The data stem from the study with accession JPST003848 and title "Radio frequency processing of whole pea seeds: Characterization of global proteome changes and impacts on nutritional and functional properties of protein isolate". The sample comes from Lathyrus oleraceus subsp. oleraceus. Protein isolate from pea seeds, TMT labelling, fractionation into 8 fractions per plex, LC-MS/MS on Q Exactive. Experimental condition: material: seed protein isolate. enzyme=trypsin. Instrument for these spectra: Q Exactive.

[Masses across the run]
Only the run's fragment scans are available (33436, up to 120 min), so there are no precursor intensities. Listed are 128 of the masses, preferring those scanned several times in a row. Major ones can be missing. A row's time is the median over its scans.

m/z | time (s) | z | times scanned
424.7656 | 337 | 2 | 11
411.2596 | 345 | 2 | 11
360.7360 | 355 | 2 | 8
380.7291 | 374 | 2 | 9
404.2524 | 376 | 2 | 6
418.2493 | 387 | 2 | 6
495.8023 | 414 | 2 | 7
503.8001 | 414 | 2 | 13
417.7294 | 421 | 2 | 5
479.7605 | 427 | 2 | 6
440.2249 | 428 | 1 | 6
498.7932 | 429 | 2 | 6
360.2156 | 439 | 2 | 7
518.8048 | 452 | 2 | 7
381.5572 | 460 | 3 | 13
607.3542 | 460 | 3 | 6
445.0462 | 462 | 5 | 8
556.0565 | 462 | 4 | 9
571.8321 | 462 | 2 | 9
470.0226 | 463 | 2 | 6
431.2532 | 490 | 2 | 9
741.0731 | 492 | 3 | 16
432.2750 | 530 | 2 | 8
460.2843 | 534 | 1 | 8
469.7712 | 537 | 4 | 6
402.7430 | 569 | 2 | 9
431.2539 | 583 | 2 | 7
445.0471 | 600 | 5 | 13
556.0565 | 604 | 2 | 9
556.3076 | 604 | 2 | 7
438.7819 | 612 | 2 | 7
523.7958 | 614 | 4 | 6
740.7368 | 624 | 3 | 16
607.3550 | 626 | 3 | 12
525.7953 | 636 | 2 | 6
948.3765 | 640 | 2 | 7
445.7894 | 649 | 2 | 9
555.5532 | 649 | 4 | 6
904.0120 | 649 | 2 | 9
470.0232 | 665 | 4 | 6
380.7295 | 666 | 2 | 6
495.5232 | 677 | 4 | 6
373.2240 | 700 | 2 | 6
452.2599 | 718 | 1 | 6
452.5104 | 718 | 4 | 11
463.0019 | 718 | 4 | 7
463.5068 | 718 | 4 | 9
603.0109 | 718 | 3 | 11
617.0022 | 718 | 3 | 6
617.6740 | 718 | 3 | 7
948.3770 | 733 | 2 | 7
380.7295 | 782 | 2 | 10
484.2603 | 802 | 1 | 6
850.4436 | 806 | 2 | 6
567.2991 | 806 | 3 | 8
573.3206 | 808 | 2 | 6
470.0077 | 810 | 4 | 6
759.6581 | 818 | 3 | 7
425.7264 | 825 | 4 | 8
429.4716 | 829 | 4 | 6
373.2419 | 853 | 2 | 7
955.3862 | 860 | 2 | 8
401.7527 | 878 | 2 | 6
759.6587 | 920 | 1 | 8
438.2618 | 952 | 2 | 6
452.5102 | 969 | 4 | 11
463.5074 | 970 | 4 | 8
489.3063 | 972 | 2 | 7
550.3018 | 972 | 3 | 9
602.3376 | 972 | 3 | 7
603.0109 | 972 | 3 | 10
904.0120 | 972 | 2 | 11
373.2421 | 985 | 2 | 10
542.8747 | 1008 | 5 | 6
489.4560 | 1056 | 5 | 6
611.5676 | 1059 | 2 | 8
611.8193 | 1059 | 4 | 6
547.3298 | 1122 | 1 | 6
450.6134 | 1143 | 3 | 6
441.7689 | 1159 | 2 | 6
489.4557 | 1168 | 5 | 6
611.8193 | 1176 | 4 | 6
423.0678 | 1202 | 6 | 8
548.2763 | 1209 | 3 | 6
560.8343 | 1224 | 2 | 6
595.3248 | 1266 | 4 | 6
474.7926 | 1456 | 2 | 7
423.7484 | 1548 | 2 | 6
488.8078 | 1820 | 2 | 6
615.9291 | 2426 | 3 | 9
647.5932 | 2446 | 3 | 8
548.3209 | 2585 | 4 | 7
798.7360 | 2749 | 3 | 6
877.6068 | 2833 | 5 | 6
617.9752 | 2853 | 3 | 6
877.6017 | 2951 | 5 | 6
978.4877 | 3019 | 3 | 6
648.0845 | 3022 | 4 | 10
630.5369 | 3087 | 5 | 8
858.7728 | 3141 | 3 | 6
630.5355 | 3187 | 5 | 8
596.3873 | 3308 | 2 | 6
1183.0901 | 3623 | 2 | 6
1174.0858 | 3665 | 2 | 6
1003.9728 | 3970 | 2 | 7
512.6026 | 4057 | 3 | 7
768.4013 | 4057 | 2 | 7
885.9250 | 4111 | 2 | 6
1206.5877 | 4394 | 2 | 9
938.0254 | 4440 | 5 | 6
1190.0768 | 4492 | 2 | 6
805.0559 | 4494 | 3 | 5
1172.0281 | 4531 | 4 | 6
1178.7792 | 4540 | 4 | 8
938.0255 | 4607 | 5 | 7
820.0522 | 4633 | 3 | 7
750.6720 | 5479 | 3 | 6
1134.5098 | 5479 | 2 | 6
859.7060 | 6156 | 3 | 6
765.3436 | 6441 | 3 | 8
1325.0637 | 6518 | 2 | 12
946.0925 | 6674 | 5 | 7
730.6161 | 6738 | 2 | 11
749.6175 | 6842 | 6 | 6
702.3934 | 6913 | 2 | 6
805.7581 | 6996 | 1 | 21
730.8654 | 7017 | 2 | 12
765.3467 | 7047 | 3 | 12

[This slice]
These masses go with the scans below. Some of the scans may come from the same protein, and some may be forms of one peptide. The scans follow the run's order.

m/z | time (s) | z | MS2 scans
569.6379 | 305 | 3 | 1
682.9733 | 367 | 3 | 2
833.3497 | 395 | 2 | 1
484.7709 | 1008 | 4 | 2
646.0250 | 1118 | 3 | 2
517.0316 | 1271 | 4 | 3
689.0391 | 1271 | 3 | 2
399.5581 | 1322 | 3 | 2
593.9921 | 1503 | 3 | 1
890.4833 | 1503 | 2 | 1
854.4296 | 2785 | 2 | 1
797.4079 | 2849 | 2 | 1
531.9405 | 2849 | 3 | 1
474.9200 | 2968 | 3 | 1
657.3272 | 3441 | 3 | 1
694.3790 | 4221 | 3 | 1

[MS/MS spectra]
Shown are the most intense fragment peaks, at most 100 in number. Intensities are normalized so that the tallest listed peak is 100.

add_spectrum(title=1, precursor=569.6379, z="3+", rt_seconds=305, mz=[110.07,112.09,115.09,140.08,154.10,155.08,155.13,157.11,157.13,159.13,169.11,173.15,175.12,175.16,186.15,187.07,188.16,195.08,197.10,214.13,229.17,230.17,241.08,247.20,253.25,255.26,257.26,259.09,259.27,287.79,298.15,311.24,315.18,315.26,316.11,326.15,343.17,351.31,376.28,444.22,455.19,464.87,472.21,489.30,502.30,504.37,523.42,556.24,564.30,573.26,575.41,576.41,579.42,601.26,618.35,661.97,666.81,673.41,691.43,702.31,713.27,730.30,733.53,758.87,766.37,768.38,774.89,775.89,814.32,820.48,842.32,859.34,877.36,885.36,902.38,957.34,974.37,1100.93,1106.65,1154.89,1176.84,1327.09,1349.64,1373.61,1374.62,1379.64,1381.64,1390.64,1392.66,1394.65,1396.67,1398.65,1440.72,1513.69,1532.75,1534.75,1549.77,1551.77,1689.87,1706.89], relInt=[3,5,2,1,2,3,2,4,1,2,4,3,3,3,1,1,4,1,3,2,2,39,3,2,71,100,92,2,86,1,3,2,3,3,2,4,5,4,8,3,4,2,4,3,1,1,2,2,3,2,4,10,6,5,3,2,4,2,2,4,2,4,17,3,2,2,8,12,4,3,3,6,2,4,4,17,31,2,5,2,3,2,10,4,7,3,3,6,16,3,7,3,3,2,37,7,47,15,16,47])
Matches:
  RGEEEEEDK[TMT6plex]K[TMT6plex]	high, 99%
What each peak is:
112.09: R-NH3 immonium
197.10: b2-NH3
214.13: b2
230.17: whole tag
315.18: a3
326.15: b3-NH3
343.17: b3
376.28: y1
444.22: a4
455.19: b4-NH3
472.21: b4
489.30: y4^2
573.26: a5
601.26: b5
618.35: y6^2
702.31: a6
713.27: b6-NH3
730.30: b6
733.53: y2
842.32: b7-NH3
859.34: b7
957.34: b8-NH3
974.37: b8
1106.65: y5
1706.89: precursor

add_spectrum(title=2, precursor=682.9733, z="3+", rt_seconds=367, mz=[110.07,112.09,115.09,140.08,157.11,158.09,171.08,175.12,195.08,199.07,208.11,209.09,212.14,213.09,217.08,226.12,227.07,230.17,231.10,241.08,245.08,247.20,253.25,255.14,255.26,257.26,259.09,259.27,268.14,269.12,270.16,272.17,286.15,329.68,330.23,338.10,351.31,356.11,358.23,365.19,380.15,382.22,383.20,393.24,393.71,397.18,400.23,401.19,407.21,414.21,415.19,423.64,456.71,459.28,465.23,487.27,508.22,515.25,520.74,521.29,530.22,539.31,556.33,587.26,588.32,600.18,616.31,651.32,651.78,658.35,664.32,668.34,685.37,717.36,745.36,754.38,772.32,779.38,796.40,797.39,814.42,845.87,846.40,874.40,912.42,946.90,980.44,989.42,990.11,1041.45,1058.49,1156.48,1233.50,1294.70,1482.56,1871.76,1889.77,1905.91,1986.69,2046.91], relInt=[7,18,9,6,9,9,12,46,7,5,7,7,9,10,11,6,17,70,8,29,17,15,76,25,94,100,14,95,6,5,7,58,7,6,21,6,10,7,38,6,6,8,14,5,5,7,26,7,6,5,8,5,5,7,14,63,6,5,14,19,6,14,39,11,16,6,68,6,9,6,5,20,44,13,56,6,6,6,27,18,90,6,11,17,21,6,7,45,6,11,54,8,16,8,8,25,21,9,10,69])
Matches:
  [TMT6plex]-QEEEEDEDEERQPR	high, 99%
What each peak is:
112.09: R-NH3 immonium
157.11: y1-H2O
158.09: y1-NH3
175.12: y1
217.08: int ED-CO
226.12: int QP
227.07: int ED-H2O
230.17: whole tag
231.10: int EE-CO
241.08: int EE-H2O
245.08: int ED
255.14: y2-NH3
259.09: int EE
268.14: int ER-H2O
270.16: y4-NH3^2
272.17: y2
286.15: int ER
330.23: a1
358.23: b1
382.22: y3-H2O
383.20: y3-NH3
397.18: int EER-H2O
400.23: y3
414.21: int ERQ
415.19: int EER
456.71: y7-NH3^2
459.28: a2
465.23: y7^2
487.27: b2
520.74: y8-H2O^2
539.31: y4-NH3
556.33: y4
587.26: y9^2
588.32: a3
616.31: b3
651.78: y10^2
668.34: y5-NH3
685.37: y5
717.36: a4
745.36: b4
796.40: y6-H2O
797.39: y6-NH3
814.42: y6
846.40: a5
874.40: b5
912.42: y7-NH3
989.42: b6
1041.45: y8-NH3
1058.49: y8
1156.48: y9-NH3
1233.50: b8
2046.91: precursor

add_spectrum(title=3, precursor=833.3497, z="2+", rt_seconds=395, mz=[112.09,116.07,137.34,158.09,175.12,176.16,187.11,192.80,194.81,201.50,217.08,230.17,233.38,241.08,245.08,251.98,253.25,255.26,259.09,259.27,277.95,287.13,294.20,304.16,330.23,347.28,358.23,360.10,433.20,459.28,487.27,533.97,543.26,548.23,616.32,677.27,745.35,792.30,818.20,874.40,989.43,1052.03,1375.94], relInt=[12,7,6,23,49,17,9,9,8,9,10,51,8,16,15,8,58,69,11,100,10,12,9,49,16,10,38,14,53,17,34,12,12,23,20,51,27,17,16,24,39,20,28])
Relative to scan 2, this peptide measures about 381.21 Da lighter. The peaks in common include scan 2's b1, b2, b3, b4, b5, b6 and y1. Shifted by that mass: scan 2's y5 to 304.16 (y2 here), y6 to 433.20 (y3 here), y8 to 677.27 (y5 here).
Matches:
  [TMT6plex]-QEEEEDEDEER	high, 99%
What each peak is:
112.09: R-NH3 immonium
158.09: y1-NH3
175.12: y1
217.08: int ED-CO
230.17: whole tag
241.08: int EE-H2O
245.08: int ED
259.09: int EE
287.13: y2-NH3
304.16: y2
330.23: a1
358.23: b1
360.10: int DED
433.20: y3
459.28: a2
487.27: b2
548.23: y4
616.32: b3
677.27: y5
745.35: b4
792.30: y6
874.40: b5
989.43: b6

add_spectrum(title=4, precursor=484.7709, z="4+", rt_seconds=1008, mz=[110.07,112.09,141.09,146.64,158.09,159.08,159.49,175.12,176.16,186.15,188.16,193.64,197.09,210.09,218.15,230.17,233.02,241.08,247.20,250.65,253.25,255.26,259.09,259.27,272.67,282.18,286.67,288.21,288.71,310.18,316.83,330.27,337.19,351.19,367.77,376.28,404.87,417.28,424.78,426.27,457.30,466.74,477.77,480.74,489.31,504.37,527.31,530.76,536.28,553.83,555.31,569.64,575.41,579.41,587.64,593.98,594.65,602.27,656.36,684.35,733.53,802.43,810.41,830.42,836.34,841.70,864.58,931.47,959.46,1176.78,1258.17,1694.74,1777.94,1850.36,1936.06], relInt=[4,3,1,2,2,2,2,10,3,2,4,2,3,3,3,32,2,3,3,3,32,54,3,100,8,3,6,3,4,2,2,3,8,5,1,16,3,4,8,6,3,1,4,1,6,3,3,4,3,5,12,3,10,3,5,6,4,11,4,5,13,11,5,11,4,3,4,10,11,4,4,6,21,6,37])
Against scan 1, this peptide measures about 229.16 Da heavier. Shared peaks include that scan's y1, y2 and y4^2. Shifted by that mass: that scan's b5 to 830.42, b6 to 959.46.
Matches:
  [TMT6plex]-RGEEEEEDK[TMT6plex]K[TMT6plex]	high, 99%
What each peak is:
112.09: R-NH3 immonium
193.64: b1^2
230.17: whole tag
286.67: b3^2
351.19: b4^2
376.28: y1
424.78: y3^2
426.27: b2-NH3
489.31: y4^2
553.83: y5^2
555.31: b3-NH3
602.27: b8^2
684.35: b4-NH3
733.53: y2
802.43: a5
830.42: b5
931.47: a6
959.46: b6
1936.06: precursor

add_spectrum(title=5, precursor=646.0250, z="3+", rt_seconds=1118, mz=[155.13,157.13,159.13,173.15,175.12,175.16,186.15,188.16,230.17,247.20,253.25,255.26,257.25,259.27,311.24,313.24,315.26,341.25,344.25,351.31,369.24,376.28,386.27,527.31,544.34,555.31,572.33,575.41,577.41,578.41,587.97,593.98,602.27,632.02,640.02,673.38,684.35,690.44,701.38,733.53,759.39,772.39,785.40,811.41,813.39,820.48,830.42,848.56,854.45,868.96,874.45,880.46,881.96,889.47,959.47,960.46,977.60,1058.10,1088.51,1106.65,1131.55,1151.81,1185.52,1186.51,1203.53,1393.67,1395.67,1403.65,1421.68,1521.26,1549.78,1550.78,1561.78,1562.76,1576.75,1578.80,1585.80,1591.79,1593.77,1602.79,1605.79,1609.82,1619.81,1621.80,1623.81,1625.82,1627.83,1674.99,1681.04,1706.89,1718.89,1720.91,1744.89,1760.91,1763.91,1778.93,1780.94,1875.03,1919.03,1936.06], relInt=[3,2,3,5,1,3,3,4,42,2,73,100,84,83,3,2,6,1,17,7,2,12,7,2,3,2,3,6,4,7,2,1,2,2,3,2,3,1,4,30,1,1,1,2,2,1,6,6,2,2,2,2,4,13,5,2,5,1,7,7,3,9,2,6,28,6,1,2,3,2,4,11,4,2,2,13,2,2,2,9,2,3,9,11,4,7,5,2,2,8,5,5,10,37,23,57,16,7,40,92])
The same neutral mass as scan 4, at another charge, but 2 min later. Shared peaks include that scan's b5, b6, b8^2, y1 and y2.
Matches:
  [TMT6plex]-RGEEEEEDK[TMT6plex]K[TMT6plex]	fairly high, 90%
What each peak is:
230.17: whole tag
376.28: y1
386.27: b1
544.34: a3
555.31: b3-NH3
572.33: b3
602.27: b8^2
640.02: precursor-H2O^3
673.38: a4
684.35: b4-NH3
701.38: b4
733.53: y2
772.39: b9-NH3^2
813.39: b5-NH3
830.42: b5
848.56: y3
959.47: b6
977.60: y4
1088.51: b7
1106.65: y5
1185.52: b8-H2O
1186.51: b8-NH3
1203.53: b8
1936.06: precursor

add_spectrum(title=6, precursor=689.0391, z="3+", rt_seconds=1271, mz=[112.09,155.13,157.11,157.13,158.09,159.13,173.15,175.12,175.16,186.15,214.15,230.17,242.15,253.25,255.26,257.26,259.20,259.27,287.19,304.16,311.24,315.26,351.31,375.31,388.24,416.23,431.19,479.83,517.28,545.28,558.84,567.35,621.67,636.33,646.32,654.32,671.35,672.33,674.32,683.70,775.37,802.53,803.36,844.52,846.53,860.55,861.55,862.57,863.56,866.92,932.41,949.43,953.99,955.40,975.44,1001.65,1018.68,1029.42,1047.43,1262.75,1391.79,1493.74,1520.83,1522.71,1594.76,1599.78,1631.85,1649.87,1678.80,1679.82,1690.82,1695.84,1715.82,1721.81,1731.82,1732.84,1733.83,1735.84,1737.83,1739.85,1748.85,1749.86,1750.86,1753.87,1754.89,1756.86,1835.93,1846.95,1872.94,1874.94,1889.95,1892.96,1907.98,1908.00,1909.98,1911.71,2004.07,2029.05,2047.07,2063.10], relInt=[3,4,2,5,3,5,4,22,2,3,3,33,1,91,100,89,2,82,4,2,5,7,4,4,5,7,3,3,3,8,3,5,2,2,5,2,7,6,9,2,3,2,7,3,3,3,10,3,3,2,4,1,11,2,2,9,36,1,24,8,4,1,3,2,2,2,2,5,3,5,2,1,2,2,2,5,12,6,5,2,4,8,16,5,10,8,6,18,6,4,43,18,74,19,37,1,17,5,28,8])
Matches:
  [TMT6plex]-GEEEEEDK[TMT6plex]K[TMT6plex]ER	high, 99%
What each peak is:
112.09: R-NH3 immonium
158.09: y1-NH3
175.12: y1
230.17: whole tag
259.20: a1
287.19: b1
304.16: y2
388.24: a2
416.23: b2
517.28: a3
545.28: b3
558.84: y5-NH3^2
567.35: y5^2
646.32: a4
674.32: b4
775.37: a5
803.36: b5
932.41: b6
1001.65: y4-NH3
1018.68: y4
1029.42: b7-H2O
1047.43: b7
1262.75: y6
1391.79: y7
1520.83: y8
1631.85: y9-H2O
1649.87: y9

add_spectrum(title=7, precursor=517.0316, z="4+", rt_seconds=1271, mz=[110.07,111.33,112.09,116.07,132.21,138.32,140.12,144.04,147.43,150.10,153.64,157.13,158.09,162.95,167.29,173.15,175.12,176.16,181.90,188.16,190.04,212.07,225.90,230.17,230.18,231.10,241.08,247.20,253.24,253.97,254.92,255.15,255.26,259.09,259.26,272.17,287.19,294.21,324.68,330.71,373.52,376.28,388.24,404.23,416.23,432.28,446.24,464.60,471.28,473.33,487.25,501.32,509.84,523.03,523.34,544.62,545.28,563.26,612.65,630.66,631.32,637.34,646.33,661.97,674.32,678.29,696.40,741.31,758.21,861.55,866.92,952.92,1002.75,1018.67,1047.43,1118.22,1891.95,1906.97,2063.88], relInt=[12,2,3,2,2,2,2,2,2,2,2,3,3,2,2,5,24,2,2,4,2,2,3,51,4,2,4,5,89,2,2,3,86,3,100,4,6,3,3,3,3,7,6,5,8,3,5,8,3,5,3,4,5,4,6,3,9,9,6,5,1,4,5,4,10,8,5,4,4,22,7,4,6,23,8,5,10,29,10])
The same neutral mass as scan 6, at another charge and at about the same time. The peaks in common include scan 6's b1, b2, b3, b4, b7, y1 and y4.
Matches:
  [TMT6plex]-GEEEEEDK[TMT6plex]K[TMT6plex]ER	high, 99%
What each peak is:
112.09: R-NH3 immonium
158.09: y1-NH3
175.12: y1
230.17: whole tag
287.19: b1
388.24: a2
416.23: b2
464.60: y7^3
501.32: y4-NH3^2
509.84: y4^2
545.28: b3
646.33: a4
674.32: b4
696.40: y7^2
1018.67: y4
1047.43: b7

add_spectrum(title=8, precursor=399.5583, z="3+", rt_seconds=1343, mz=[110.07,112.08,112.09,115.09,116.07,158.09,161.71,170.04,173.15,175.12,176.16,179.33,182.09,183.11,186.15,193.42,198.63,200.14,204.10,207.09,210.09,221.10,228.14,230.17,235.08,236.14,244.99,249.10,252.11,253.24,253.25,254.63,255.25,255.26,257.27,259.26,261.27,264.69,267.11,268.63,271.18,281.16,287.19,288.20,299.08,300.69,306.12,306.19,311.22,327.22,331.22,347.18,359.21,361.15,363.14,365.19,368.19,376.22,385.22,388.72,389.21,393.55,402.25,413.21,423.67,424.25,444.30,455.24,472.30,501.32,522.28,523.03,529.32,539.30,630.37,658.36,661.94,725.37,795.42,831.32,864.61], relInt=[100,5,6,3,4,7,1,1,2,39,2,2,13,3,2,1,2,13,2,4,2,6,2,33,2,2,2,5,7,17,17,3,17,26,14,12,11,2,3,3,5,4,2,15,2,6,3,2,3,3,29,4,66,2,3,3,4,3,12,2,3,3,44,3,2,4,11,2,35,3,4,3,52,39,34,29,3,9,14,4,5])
Matches:
  [TMT6plex]-ELGEHNLR	high, 99%
What each peak is:
110.07: H immonium
112.09: R-NH3 immonium
158.09: y1-NH3
175.12: y1
200.14: int NL-CO
228.14: int NL
230.17: whole tag
249.10: int EH-H2O
252.11: int HN
267.11: int EH
271.18: y2-NH3
288.20: y2
331.22: a1
359.21: b1
365.19: int HNL
385.22: y3-NH3
389.21: b5-H2O^2
393.55: precursor-H2O^3
402.25: y3
444.30: a2
455.24: b6^2
472.30: b2
501.32: a3
522.28: y4-NH3
529.32: b3
539.30: y4
630.37: a4
658.36: b4
725.37: y6
795.42: b5

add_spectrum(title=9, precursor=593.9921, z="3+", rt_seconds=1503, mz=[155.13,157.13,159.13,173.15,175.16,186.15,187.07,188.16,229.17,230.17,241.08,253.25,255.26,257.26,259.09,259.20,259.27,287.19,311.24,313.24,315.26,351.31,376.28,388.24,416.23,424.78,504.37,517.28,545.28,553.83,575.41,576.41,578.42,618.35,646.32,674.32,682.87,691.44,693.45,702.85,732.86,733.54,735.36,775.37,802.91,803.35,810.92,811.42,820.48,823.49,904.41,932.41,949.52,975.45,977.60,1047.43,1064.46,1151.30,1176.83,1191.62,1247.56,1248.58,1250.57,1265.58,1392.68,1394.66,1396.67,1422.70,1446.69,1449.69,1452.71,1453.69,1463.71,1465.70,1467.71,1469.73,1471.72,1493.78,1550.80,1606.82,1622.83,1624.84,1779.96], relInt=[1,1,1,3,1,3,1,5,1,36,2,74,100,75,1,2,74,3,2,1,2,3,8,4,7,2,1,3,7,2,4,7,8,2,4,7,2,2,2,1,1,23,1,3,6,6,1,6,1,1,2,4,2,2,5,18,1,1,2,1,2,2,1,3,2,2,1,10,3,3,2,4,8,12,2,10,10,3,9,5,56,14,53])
Compared with scan 1, this peptide measures about 73.06 Da heavier. Recurring here: that scan's y1, y2 and y6^2. Moved by the same mass: scan 1's b2 to 287.19 (b1 here), b3 to 416.23 (b2 here), b4 to 545.28 (b3 here), b5 to 674.32 (b4 here), b7 to 932.41 (b6 here).
Matches:
  [TMT6plex]-GEEEEEDK[TMT6plex]K[TMT6plex]	fairly high, 90%
What each peak is:
230.17: whole tag
259.20: a1
287.19: b1
376.28: y1
388.24: a2
416.23: b2
424.78: y3^2
517.28: a3
545.28: b3
553.83: y5^2
618.35: y6^2
646.32: a4
674.32: b4
682.87: y7^2
702.85: b8^2
733.54: y2
904.41: a6
932.41: b6
977.60: y4
1047.43: b7
1493.78: y8
1779.96: precursor

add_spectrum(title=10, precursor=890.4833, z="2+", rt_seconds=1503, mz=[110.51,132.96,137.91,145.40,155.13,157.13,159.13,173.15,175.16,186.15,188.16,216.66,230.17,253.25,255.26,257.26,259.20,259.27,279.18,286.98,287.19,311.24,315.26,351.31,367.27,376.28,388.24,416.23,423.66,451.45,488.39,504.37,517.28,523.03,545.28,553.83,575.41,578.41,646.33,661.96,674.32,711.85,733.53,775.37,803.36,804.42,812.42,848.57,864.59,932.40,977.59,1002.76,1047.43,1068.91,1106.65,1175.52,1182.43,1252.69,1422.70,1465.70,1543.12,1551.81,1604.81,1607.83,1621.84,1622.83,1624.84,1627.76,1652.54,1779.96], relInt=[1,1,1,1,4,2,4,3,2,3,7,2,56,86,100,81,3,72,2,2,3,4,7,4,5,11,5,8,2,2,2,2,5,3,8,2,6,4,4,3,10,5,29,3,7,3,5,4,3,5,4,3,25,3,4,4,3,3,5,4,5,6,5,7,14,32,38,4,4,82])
The same neutral mass as scan 9, at another charge and at about the same time. Recurring here: that scan's b3, b4, b6, b7, y1, y2, y4 and y5^2.
Matches:
  [TMT6plex]-GEEEEEDK[TMT6plex]K[TMT6plex]	high, 99%
What each peak is:
230.17: whole tag
259.20: a1
287.19: b1
376.28: y1
388.24: a2
416.23: b2
517.28: a3
545.28: b3
553.83: y5^2
646.33: a4
674.32: b4
733.53: y2
775.37: a5
803.36: b5
848.57: y3
932.40: b6
977.59: y4
1047.43: b7
1106.65: y5
1779.96: precursor

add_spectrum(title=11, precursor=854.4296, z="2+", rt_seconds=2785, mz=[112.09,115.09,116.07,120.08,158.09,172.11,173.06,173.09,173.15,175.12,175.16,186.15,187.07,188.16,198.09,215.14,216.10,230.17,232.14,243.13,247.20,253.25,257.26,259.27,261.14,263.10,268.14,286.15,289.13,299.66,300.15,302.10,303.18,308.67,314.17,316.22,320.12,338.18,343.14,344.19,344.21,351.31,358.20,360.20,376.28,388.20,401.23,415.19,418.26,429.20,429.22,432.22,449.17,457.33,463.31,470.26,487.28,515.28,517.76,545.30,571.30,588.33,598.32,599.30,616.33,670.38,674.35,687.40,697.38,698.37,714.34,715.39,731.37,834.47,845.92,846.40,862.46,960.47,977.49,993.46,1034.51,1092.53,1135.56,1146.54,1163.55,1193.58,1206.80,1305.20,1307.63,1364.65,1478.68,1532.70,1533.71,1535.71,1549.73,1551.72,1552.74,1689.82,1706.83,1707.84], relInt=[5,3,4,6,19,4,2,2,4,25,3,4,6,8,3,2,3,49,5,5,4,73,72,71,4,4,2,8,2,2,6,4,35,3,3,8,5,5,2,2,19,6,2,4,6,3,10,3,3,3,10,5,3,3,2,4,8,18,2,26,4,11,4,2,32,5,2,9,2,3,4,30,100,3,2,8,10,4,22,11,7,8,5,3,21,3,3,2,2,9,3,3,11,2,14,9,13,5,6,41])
Matches:
  [TMT6plex]-NGNTVFDGELEAGR	high, 99%
What each peak is:
112.09: R-NH3 immonium
120.08: F immonium
158.09: y1-NH3
173.06: int DG
175.12: y1
187.07: int GE
198.09: int NT-H2O
215.14: int EL-CO
216.10: int NT
230.17: whole tag
232.14: y2
243.13: int EL
263.10: int FD
286.15: y3-NH3
300.15: int GEL
302.10: int DGE
303.18: y3
314.17: int LEA
316.22: a1
320.12: int FDG
344.21: b1
401.23: b2
415.19: y4-NH3
429.20: int GELE
432.22: y4
449.17: int FDGE
487.28: a3
515.28: b3
545.30: y5
588.33: a4
598.32: b4-H2O
599.30: b4-NH3
616.33: b4
674.35: y6
687.40: a5
697.38: b5-H2O
698.37: b5-NH3
714.34: y7-NH3
715.39: b5
731.37: y7
834.47: a6
845.92: precursor-NH3^2
846.40: y8
862.46: b6
960.47: b7-NH3
977.49: b7
993.46: y9
1034.51: b8
1092.53: y10
1135.56: a9
1163.55: b9
1193.58: y11
1307.63: y12
1364.65: y13

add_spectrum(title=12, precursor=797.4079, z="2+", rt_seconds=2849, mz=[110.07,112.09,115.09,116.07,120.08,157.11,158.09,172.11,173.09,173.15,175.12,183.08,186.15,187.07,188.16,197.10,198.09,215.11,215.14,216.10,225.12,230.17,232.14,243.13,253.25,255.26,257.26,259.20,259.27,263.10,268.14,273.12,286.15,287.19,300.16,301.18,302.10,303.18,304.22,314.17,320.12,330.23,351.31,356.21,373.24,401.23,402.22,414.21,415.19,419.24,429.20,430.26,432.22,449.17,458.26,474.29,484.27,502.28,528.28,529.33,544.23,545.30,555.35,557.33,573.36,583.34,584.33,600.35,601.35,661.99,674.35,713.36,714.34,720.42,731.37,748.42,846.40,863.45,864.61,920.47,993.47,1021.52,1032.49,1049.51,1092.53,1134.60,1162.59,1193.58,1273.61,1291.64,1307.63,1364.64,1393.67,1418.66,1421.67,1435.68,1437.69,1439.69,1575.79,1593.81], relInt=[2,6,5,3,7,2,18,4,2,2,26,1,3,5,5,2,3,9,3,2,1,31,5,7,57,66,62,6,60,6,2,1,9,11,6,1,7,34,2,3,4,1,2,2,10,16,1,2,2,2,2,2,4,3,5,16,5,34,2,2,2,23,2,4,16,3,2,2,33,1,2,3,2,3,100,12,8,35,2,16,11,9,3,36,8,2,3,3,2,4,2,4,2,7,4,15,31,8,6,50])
Compared with scan 11, this peptide measures about 114.04 Da lighter. Recurring here: that scan's y5, y6, y7, y8, y9, y10, y11 and y12. Shifted by that mass: that scan's b2 to 287.19 (b1 here), b3 to 401.23 (b2 here), b4 to 502.28 (b3 here), b5 to 601.35 (b4 here), b6 to 748.42 (b5 here).
Matches:
  [TMT6plex]-GNTVFDGELEAGR	high, 99%
What each peak is:
112.09: R-NH3 immonium
120.08: F immonium
157.11: y1-H2O
158.09: y1-NH3
175.12: y1
187.07: int GE
198.09: int NT-H2O
215.11: y2-NH3
215.14: int EL-CO
216.10: int NT
225.12: int EL-H2O
230.17: whole tag
232.14: y2
243.13: int EL
259.20: a1
263.10: int FD
286.15: y3-NH3
287.19: b1
300.16: int GEL
302.10: int DGE
303.18: y3
314.17: int LEA
320.12: int FDG
373.24: a2
401.23: b2
414.21: y4-H2O
415.19: y4-NH3
429.20: int GELE
432.22: y4
449.17: int FDGE
474.29: a3
484.27: b3-H2O
502.28: b3
528.28: y5-NH3
545.30: y5
573.36: a4
583.34: b4-H2O
584.33: b4-NH3
601.35: b4
674.35: y6
713.36: y7-H2O
714.34: y7-NH3
720.42: a5
731.37: y7
748.42: b5
846.40: y8
863.45: b6
920.47: b7
993.47: y9
1021.52: a8
1032.49: b8-NH3
1049.51: b8
1092.53: y10
1134.60: a9
1162.59: b9
1193.58: y11
1291.64: b10
1307.63: y12
1593.81: precursor

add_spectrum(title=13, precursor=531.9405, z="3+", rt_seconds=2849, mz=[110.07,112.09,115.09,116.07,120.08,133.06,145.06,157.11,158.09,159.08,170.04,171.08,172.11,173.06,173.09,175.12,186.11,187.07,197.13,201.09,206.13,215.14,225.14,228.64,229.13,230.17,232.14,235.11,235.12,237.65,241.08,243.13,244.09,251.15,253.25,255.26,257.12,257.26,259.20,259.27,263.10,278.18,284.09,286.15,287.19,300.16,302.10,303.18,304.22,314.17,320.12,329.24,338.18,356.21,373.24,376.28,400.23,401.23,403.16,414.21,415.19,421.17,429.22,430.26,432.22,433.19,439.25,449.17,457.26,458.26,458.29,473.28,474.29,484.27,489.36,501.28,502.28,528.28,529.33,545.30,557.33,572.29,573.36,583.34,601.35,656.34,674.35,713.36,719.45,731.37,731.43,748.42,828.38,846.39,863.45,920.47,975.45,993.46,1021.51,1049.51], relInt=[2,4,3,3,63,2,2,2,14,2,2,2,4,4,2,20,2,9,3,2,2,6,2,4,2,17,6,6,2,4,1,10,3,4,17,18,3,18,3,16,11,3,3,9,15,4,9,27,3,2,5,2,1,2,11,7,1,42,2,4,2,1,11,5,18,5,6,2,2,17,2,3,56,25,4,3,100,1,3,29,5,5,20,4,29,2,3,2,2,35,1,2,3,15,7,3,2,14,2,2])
Same neutral mass as scan 12, at another charge and at about the same time. The peaks in common include that scan's y2, y3, y4, y5, y6, y7, y8 and y9.
Matches:
  [TMT6plex]-GNTVFDGELEAGR	high, 99%
What each peak is:
112.09: R-NH3 immonium
120.08: F immonium
145.06: int DG-CO
157.11: y1-H2O
158.09: y1-NH3
159.08: int GE-CO
173.06: int DG
173.09: int EA-CO
175.12: y1
187.07: int GE
201.09: int EA
215.14: int EL-CO
230.17: whole tag
232.14: y2
235.11: int FD-CO
243.13: int EL
259.20: a1
263.10: int FD
284.09: int DGE-H2O
286.15: y3-NH3
287.19: b1
300.16: int GEL
302.10: int DGE
303.18: y3
314.17: int LEA
320.12: int FDG
373.24: a2
401.23: b2
414.21: y4-H2O
432.22: y4
449.17: int FDGE
474.29: a3
484.27: b3-H2O
502.28: b3
528.28: y5-NH3
545.30: y5
573.36: a4
583.34: b4-H2O
601.35: b4
656.34: y6-H2O
674.35: y6
713.36: y7-H2O
731.37: y7
748.42: b5
828.38: y8-H2O
846.39: y8
863.45: b6
920.47: b7
975.45: y9-H2O
993.46: y9
1021.51: a8
1049.51: b8

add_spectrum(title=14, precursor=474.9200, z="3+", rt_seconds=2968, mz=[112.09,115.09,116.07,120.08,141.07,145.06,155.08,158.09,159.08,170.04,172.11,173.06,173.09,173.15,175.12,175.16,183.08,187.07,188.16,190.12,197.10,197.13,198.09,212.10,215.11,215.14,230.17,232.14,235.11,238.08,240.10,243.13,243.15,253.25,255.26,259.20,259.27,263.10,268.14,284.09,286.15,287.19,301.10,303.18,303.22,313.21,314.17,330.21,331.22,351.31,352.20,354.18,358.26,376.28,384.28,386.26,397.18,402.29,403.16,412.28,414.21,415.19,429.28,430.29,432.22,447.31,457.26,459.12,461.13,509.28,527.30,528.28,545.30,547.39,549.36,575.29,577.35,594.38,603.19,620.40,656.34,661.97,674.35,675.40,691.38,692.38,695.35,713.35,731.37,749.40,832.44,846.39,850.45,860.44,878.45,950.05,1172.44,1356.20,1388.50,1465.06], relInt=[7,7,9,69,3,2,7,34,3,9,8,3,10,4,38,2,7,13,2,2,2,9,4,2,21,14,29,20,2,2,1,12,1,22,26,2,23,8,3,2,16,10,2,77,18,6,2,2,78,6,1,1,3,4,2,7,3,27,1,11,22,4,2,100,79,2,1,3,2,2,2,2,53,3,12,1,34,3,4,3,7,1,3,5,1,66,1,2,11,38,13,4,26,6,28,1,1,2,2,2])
Against scan 13, this peptide measures about 171.06 Da lighter. Shared peaks include scan 13's y1, y2, y3, y4, y5, y6, y7 and y8. Shifted by that mass: scan 13's b3 to 331.22 (b1 here), b4 to 430.29 (b2 here), b5 to 577.35 (b3 here), b6 to 692.38 (b4 here), b7 to 749.40 (b5 here).
Matches:
  [TMT6plex]-TVFDGELEAGR	high, 99%
What each peak is:
112.09: R-NH3 immonium
120.08: F immonium
145.06: int DG-CO
158.09: y1-NH3
159.08: int GE-CO
173.06: int DG
175.12: y1
187.07: int GE
215.11: y2-NH3
215.14: int EL-CO
230.17: whole tag
232.14: y2
235.11: int FD-CO
243.13: int EL
263.10: int FD
286.15: y3-NH3
303.18: y3
303.22: a1
314.17: int LEA
331.22: b1
402.29: a2
412.28: b2-H2O
414.21: y4-H2O
415.19: y4-NH3
430.29: b2
432.22: y4
527.30: y5-H2O
528.28: y5-NH3
545.30: y5
549.36: a3
577.35: b3
656.34: y6-H2O
674.35: y6
692.38: b4
713.35: y7-H2O
731.37: y7
749.40: b5
846.39: y8
850.45: a6
860.44: b6-H2O
878.45: b6

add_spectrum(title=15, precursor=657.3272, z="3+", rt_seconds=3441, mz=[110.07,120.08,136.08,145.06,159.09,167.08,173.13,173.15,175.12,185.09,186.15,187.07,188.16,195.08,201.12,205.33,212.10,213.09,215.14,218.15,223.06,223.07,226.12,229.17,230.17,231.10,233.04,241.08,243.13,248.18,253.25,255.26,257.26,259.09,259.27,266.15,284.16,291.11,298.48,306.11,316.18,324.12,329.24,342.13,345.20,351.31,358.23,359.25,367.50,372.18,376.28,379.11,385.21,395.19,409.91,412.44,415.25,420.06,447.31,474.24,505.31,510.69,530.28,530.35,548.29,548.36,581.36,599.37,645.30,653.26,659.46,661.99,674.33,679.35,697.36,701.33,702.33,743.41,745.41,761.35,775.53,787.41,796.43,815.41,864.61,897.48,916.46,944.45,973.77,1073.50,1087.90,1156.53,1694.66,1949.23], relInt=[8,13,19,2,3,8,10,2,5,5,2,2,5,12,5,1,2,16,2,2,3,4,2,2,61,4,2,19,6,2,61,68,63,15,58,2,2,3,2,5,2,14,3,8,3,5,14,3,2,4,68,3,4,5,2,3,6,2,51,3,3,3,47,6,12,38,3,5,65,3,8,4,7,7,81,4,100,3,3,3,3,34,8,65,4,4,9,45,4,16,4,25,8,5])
Matches:
  [+229.1629]-QGDN[+0.9840]GLEETVC[+45.9877]TAK[+229.1629]	fairly high, 90%
What each peak is:
173.13: int TV-CO
201.12: int TV
213.09: int ET-H2O
215.14: int LE-CO
230.17: whole tag
231.10: int ET
241.08: int EE-H2O
243.13: int LE
259.09: int EE
358.23: b1
359.25: y1-NH3
372.18: int LEE
376.28: y1
415.25: b2
447.31: y2
530.28: b3
530.35: y3-H2O
548.36: y3
645.30: b4
674.33: a5
679.35: y4-H2O
697.36: y4
702.33: b5
787.41: a6
796.43: y5
815.41: b6
897.48: y6
916.46: a7
944.45: b7
1073.50: b8
1156.53: b9-H2O

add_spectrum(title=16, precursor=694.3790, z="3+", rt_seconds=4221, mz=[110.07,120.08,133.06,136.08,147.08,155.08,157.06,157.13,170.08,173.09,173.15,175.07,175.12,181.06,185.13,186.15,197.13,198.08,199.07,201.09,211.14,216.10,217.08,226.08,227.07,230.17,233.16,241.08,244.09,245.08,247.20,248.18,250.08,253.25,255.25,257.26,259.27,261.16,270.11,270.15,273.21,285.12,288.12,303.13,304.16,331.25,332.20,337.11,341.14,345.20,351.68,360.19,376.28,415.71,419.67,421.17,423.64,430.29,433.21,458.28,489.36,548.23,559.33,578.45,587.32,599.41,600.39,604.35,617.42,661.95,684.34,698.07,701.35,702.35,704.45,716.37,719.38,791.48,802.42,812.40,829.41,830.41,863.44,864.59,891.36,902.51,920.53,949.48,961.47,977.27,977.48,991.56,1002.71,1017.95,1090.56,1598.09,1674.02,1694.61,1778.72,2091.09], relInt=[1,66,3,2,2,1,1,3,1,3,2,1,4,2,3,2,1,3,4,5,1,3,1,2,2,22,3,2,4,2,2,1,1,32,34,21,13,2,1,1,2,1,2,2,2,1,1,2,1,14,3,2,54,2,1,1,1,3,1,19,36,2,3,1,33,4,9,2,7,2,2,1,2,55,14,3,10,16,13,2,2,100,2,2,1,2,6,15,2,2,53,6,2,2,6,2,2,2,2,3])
Matches:
  [TMT6plex]-DIEDQFLAESSQLK[TMT6plex]	high, 99%
What each peak is:
120.08: F immonium
147.08: int SS-CO
157.06: int SS-H2O
157.13: int LA-CO
173.09: int AE-CO
175.07: int SS
185.13: int LA
199.07: int ES-H2O
201.09: int AE
216.10: int SQ
217.08: int ES
227.07: int ED-H2O
230.17: whole tag
233.16: int FL-CO
244.09: int DQ
245.08: int ED
261.16: int FL
270.11: int AES-H2O
285.12: int SSQ-H2O
288.12: int AES
303.13: int SSQ
332.20: int FLA
345.20: b1
376.28: y1
430.29: a2
458.28: b2
489.36: y2
559.33: a3
587.32: b3
599.41: y3-H2O
600.39: y3-NH3
617.42: y3
684.34: b4-H2O
702.35: b4
704.45: y4
791.48: y5
802.42: a5
812.40: b5-H2O
830.41: b5
902.51: y6-H2O
920.53: y6
949.48: a6
977.48: b6
991.56: y7
1090.56: b7

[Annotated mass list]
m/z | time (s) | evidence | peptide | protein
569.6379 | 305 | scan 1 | RGEEEEEDK[TMT6plex]K[TMT6plex] | LEGA2 (or a close relative)
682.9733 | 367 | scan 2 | [TMT6plex]-QEEEEDEDEERQPR | LEGA2 (or a close relative)
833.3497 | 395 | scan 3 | [TMT6plex]-QEEEEDEDEER | LEGA2 (or a close relative)
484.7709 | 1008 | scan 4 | [TMT6plex]-RGEEEEEDK[TMT6plex]K[TMT6plex] | LEGA2 (or a close relative)
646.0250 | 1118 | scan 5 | [TMT6plex]-RGEEEEEDK[TMT6plex]K[TMT6plex] | LEGA2 (or a close relative)
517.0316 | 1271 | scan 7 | [TMT6plex]-GEEEEEDK[TMT6plex]K[TMT6plex]ER | LEGA2 (or a close relative)
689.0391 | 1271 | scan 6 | [TMT6plex]-GEEEEEDK[TMT6plex]K[TMT6plex]ER | LEGA2 (or a close relative)
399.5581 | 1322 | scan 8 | [TMT6plex]-ELGEHNLR | NAB domain-containing protein (A0A9D4VIP6)
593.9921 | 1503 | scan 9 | [TMT6plex]-GEEEEEDK[TMT6plex]K[TMT6plex] | LEGA2 (or a close relative)
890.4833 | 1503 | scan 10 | [TMT6plex]-GEEEEEDK[TMT6plex]K[TMT6plex] | LEGA2 (or a close relative)
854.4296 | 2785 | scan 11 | [TMT6plex]-NGNTVFDGELEAGR | LEGA2 (or a close relative)
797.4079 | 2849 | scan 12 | [TMT6plex]-GNTVFDGELEAGR | LEGA2 (or a close relative)
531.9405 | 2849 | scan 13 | [TMT6plex]-GNTVFDGELEAGR | LEGA2 (or a close relative)
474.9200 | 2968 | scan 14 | [TMT6plex]-TVFDGELEAGR | LEGA2 (or a close relative)
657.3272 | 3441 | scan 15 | [+229.1629]-QGDN[+0.9840]GLEETVC[+45.9877]TAK[+229.1629] | LEGA2 (or a close relative)
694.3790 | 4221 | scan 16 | [TMT6plex]-DIEDQFLAESSQLK[TMT6plex] | NAB domain-containing protein (A0A9D4VIP6)

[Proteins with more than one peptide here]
- Scans 1, 2, 3, 4, 5, 6, 7, 9, 10, 11, 12, 13, 14 and 15: 9 peptides of Legumin A2 (LEGA2, P15838). These scans cover residues 292-305, 310-321, 332-345 and 422-435 of its 520 residues. Each could also come from a close relative.
- Scans 8 and 16: 2 peptides of NAB domain-containing protein (KIW84_070753, A0A9D4VIP6). These scans cover residues 459-472 and 729-736 of its 1613 residues.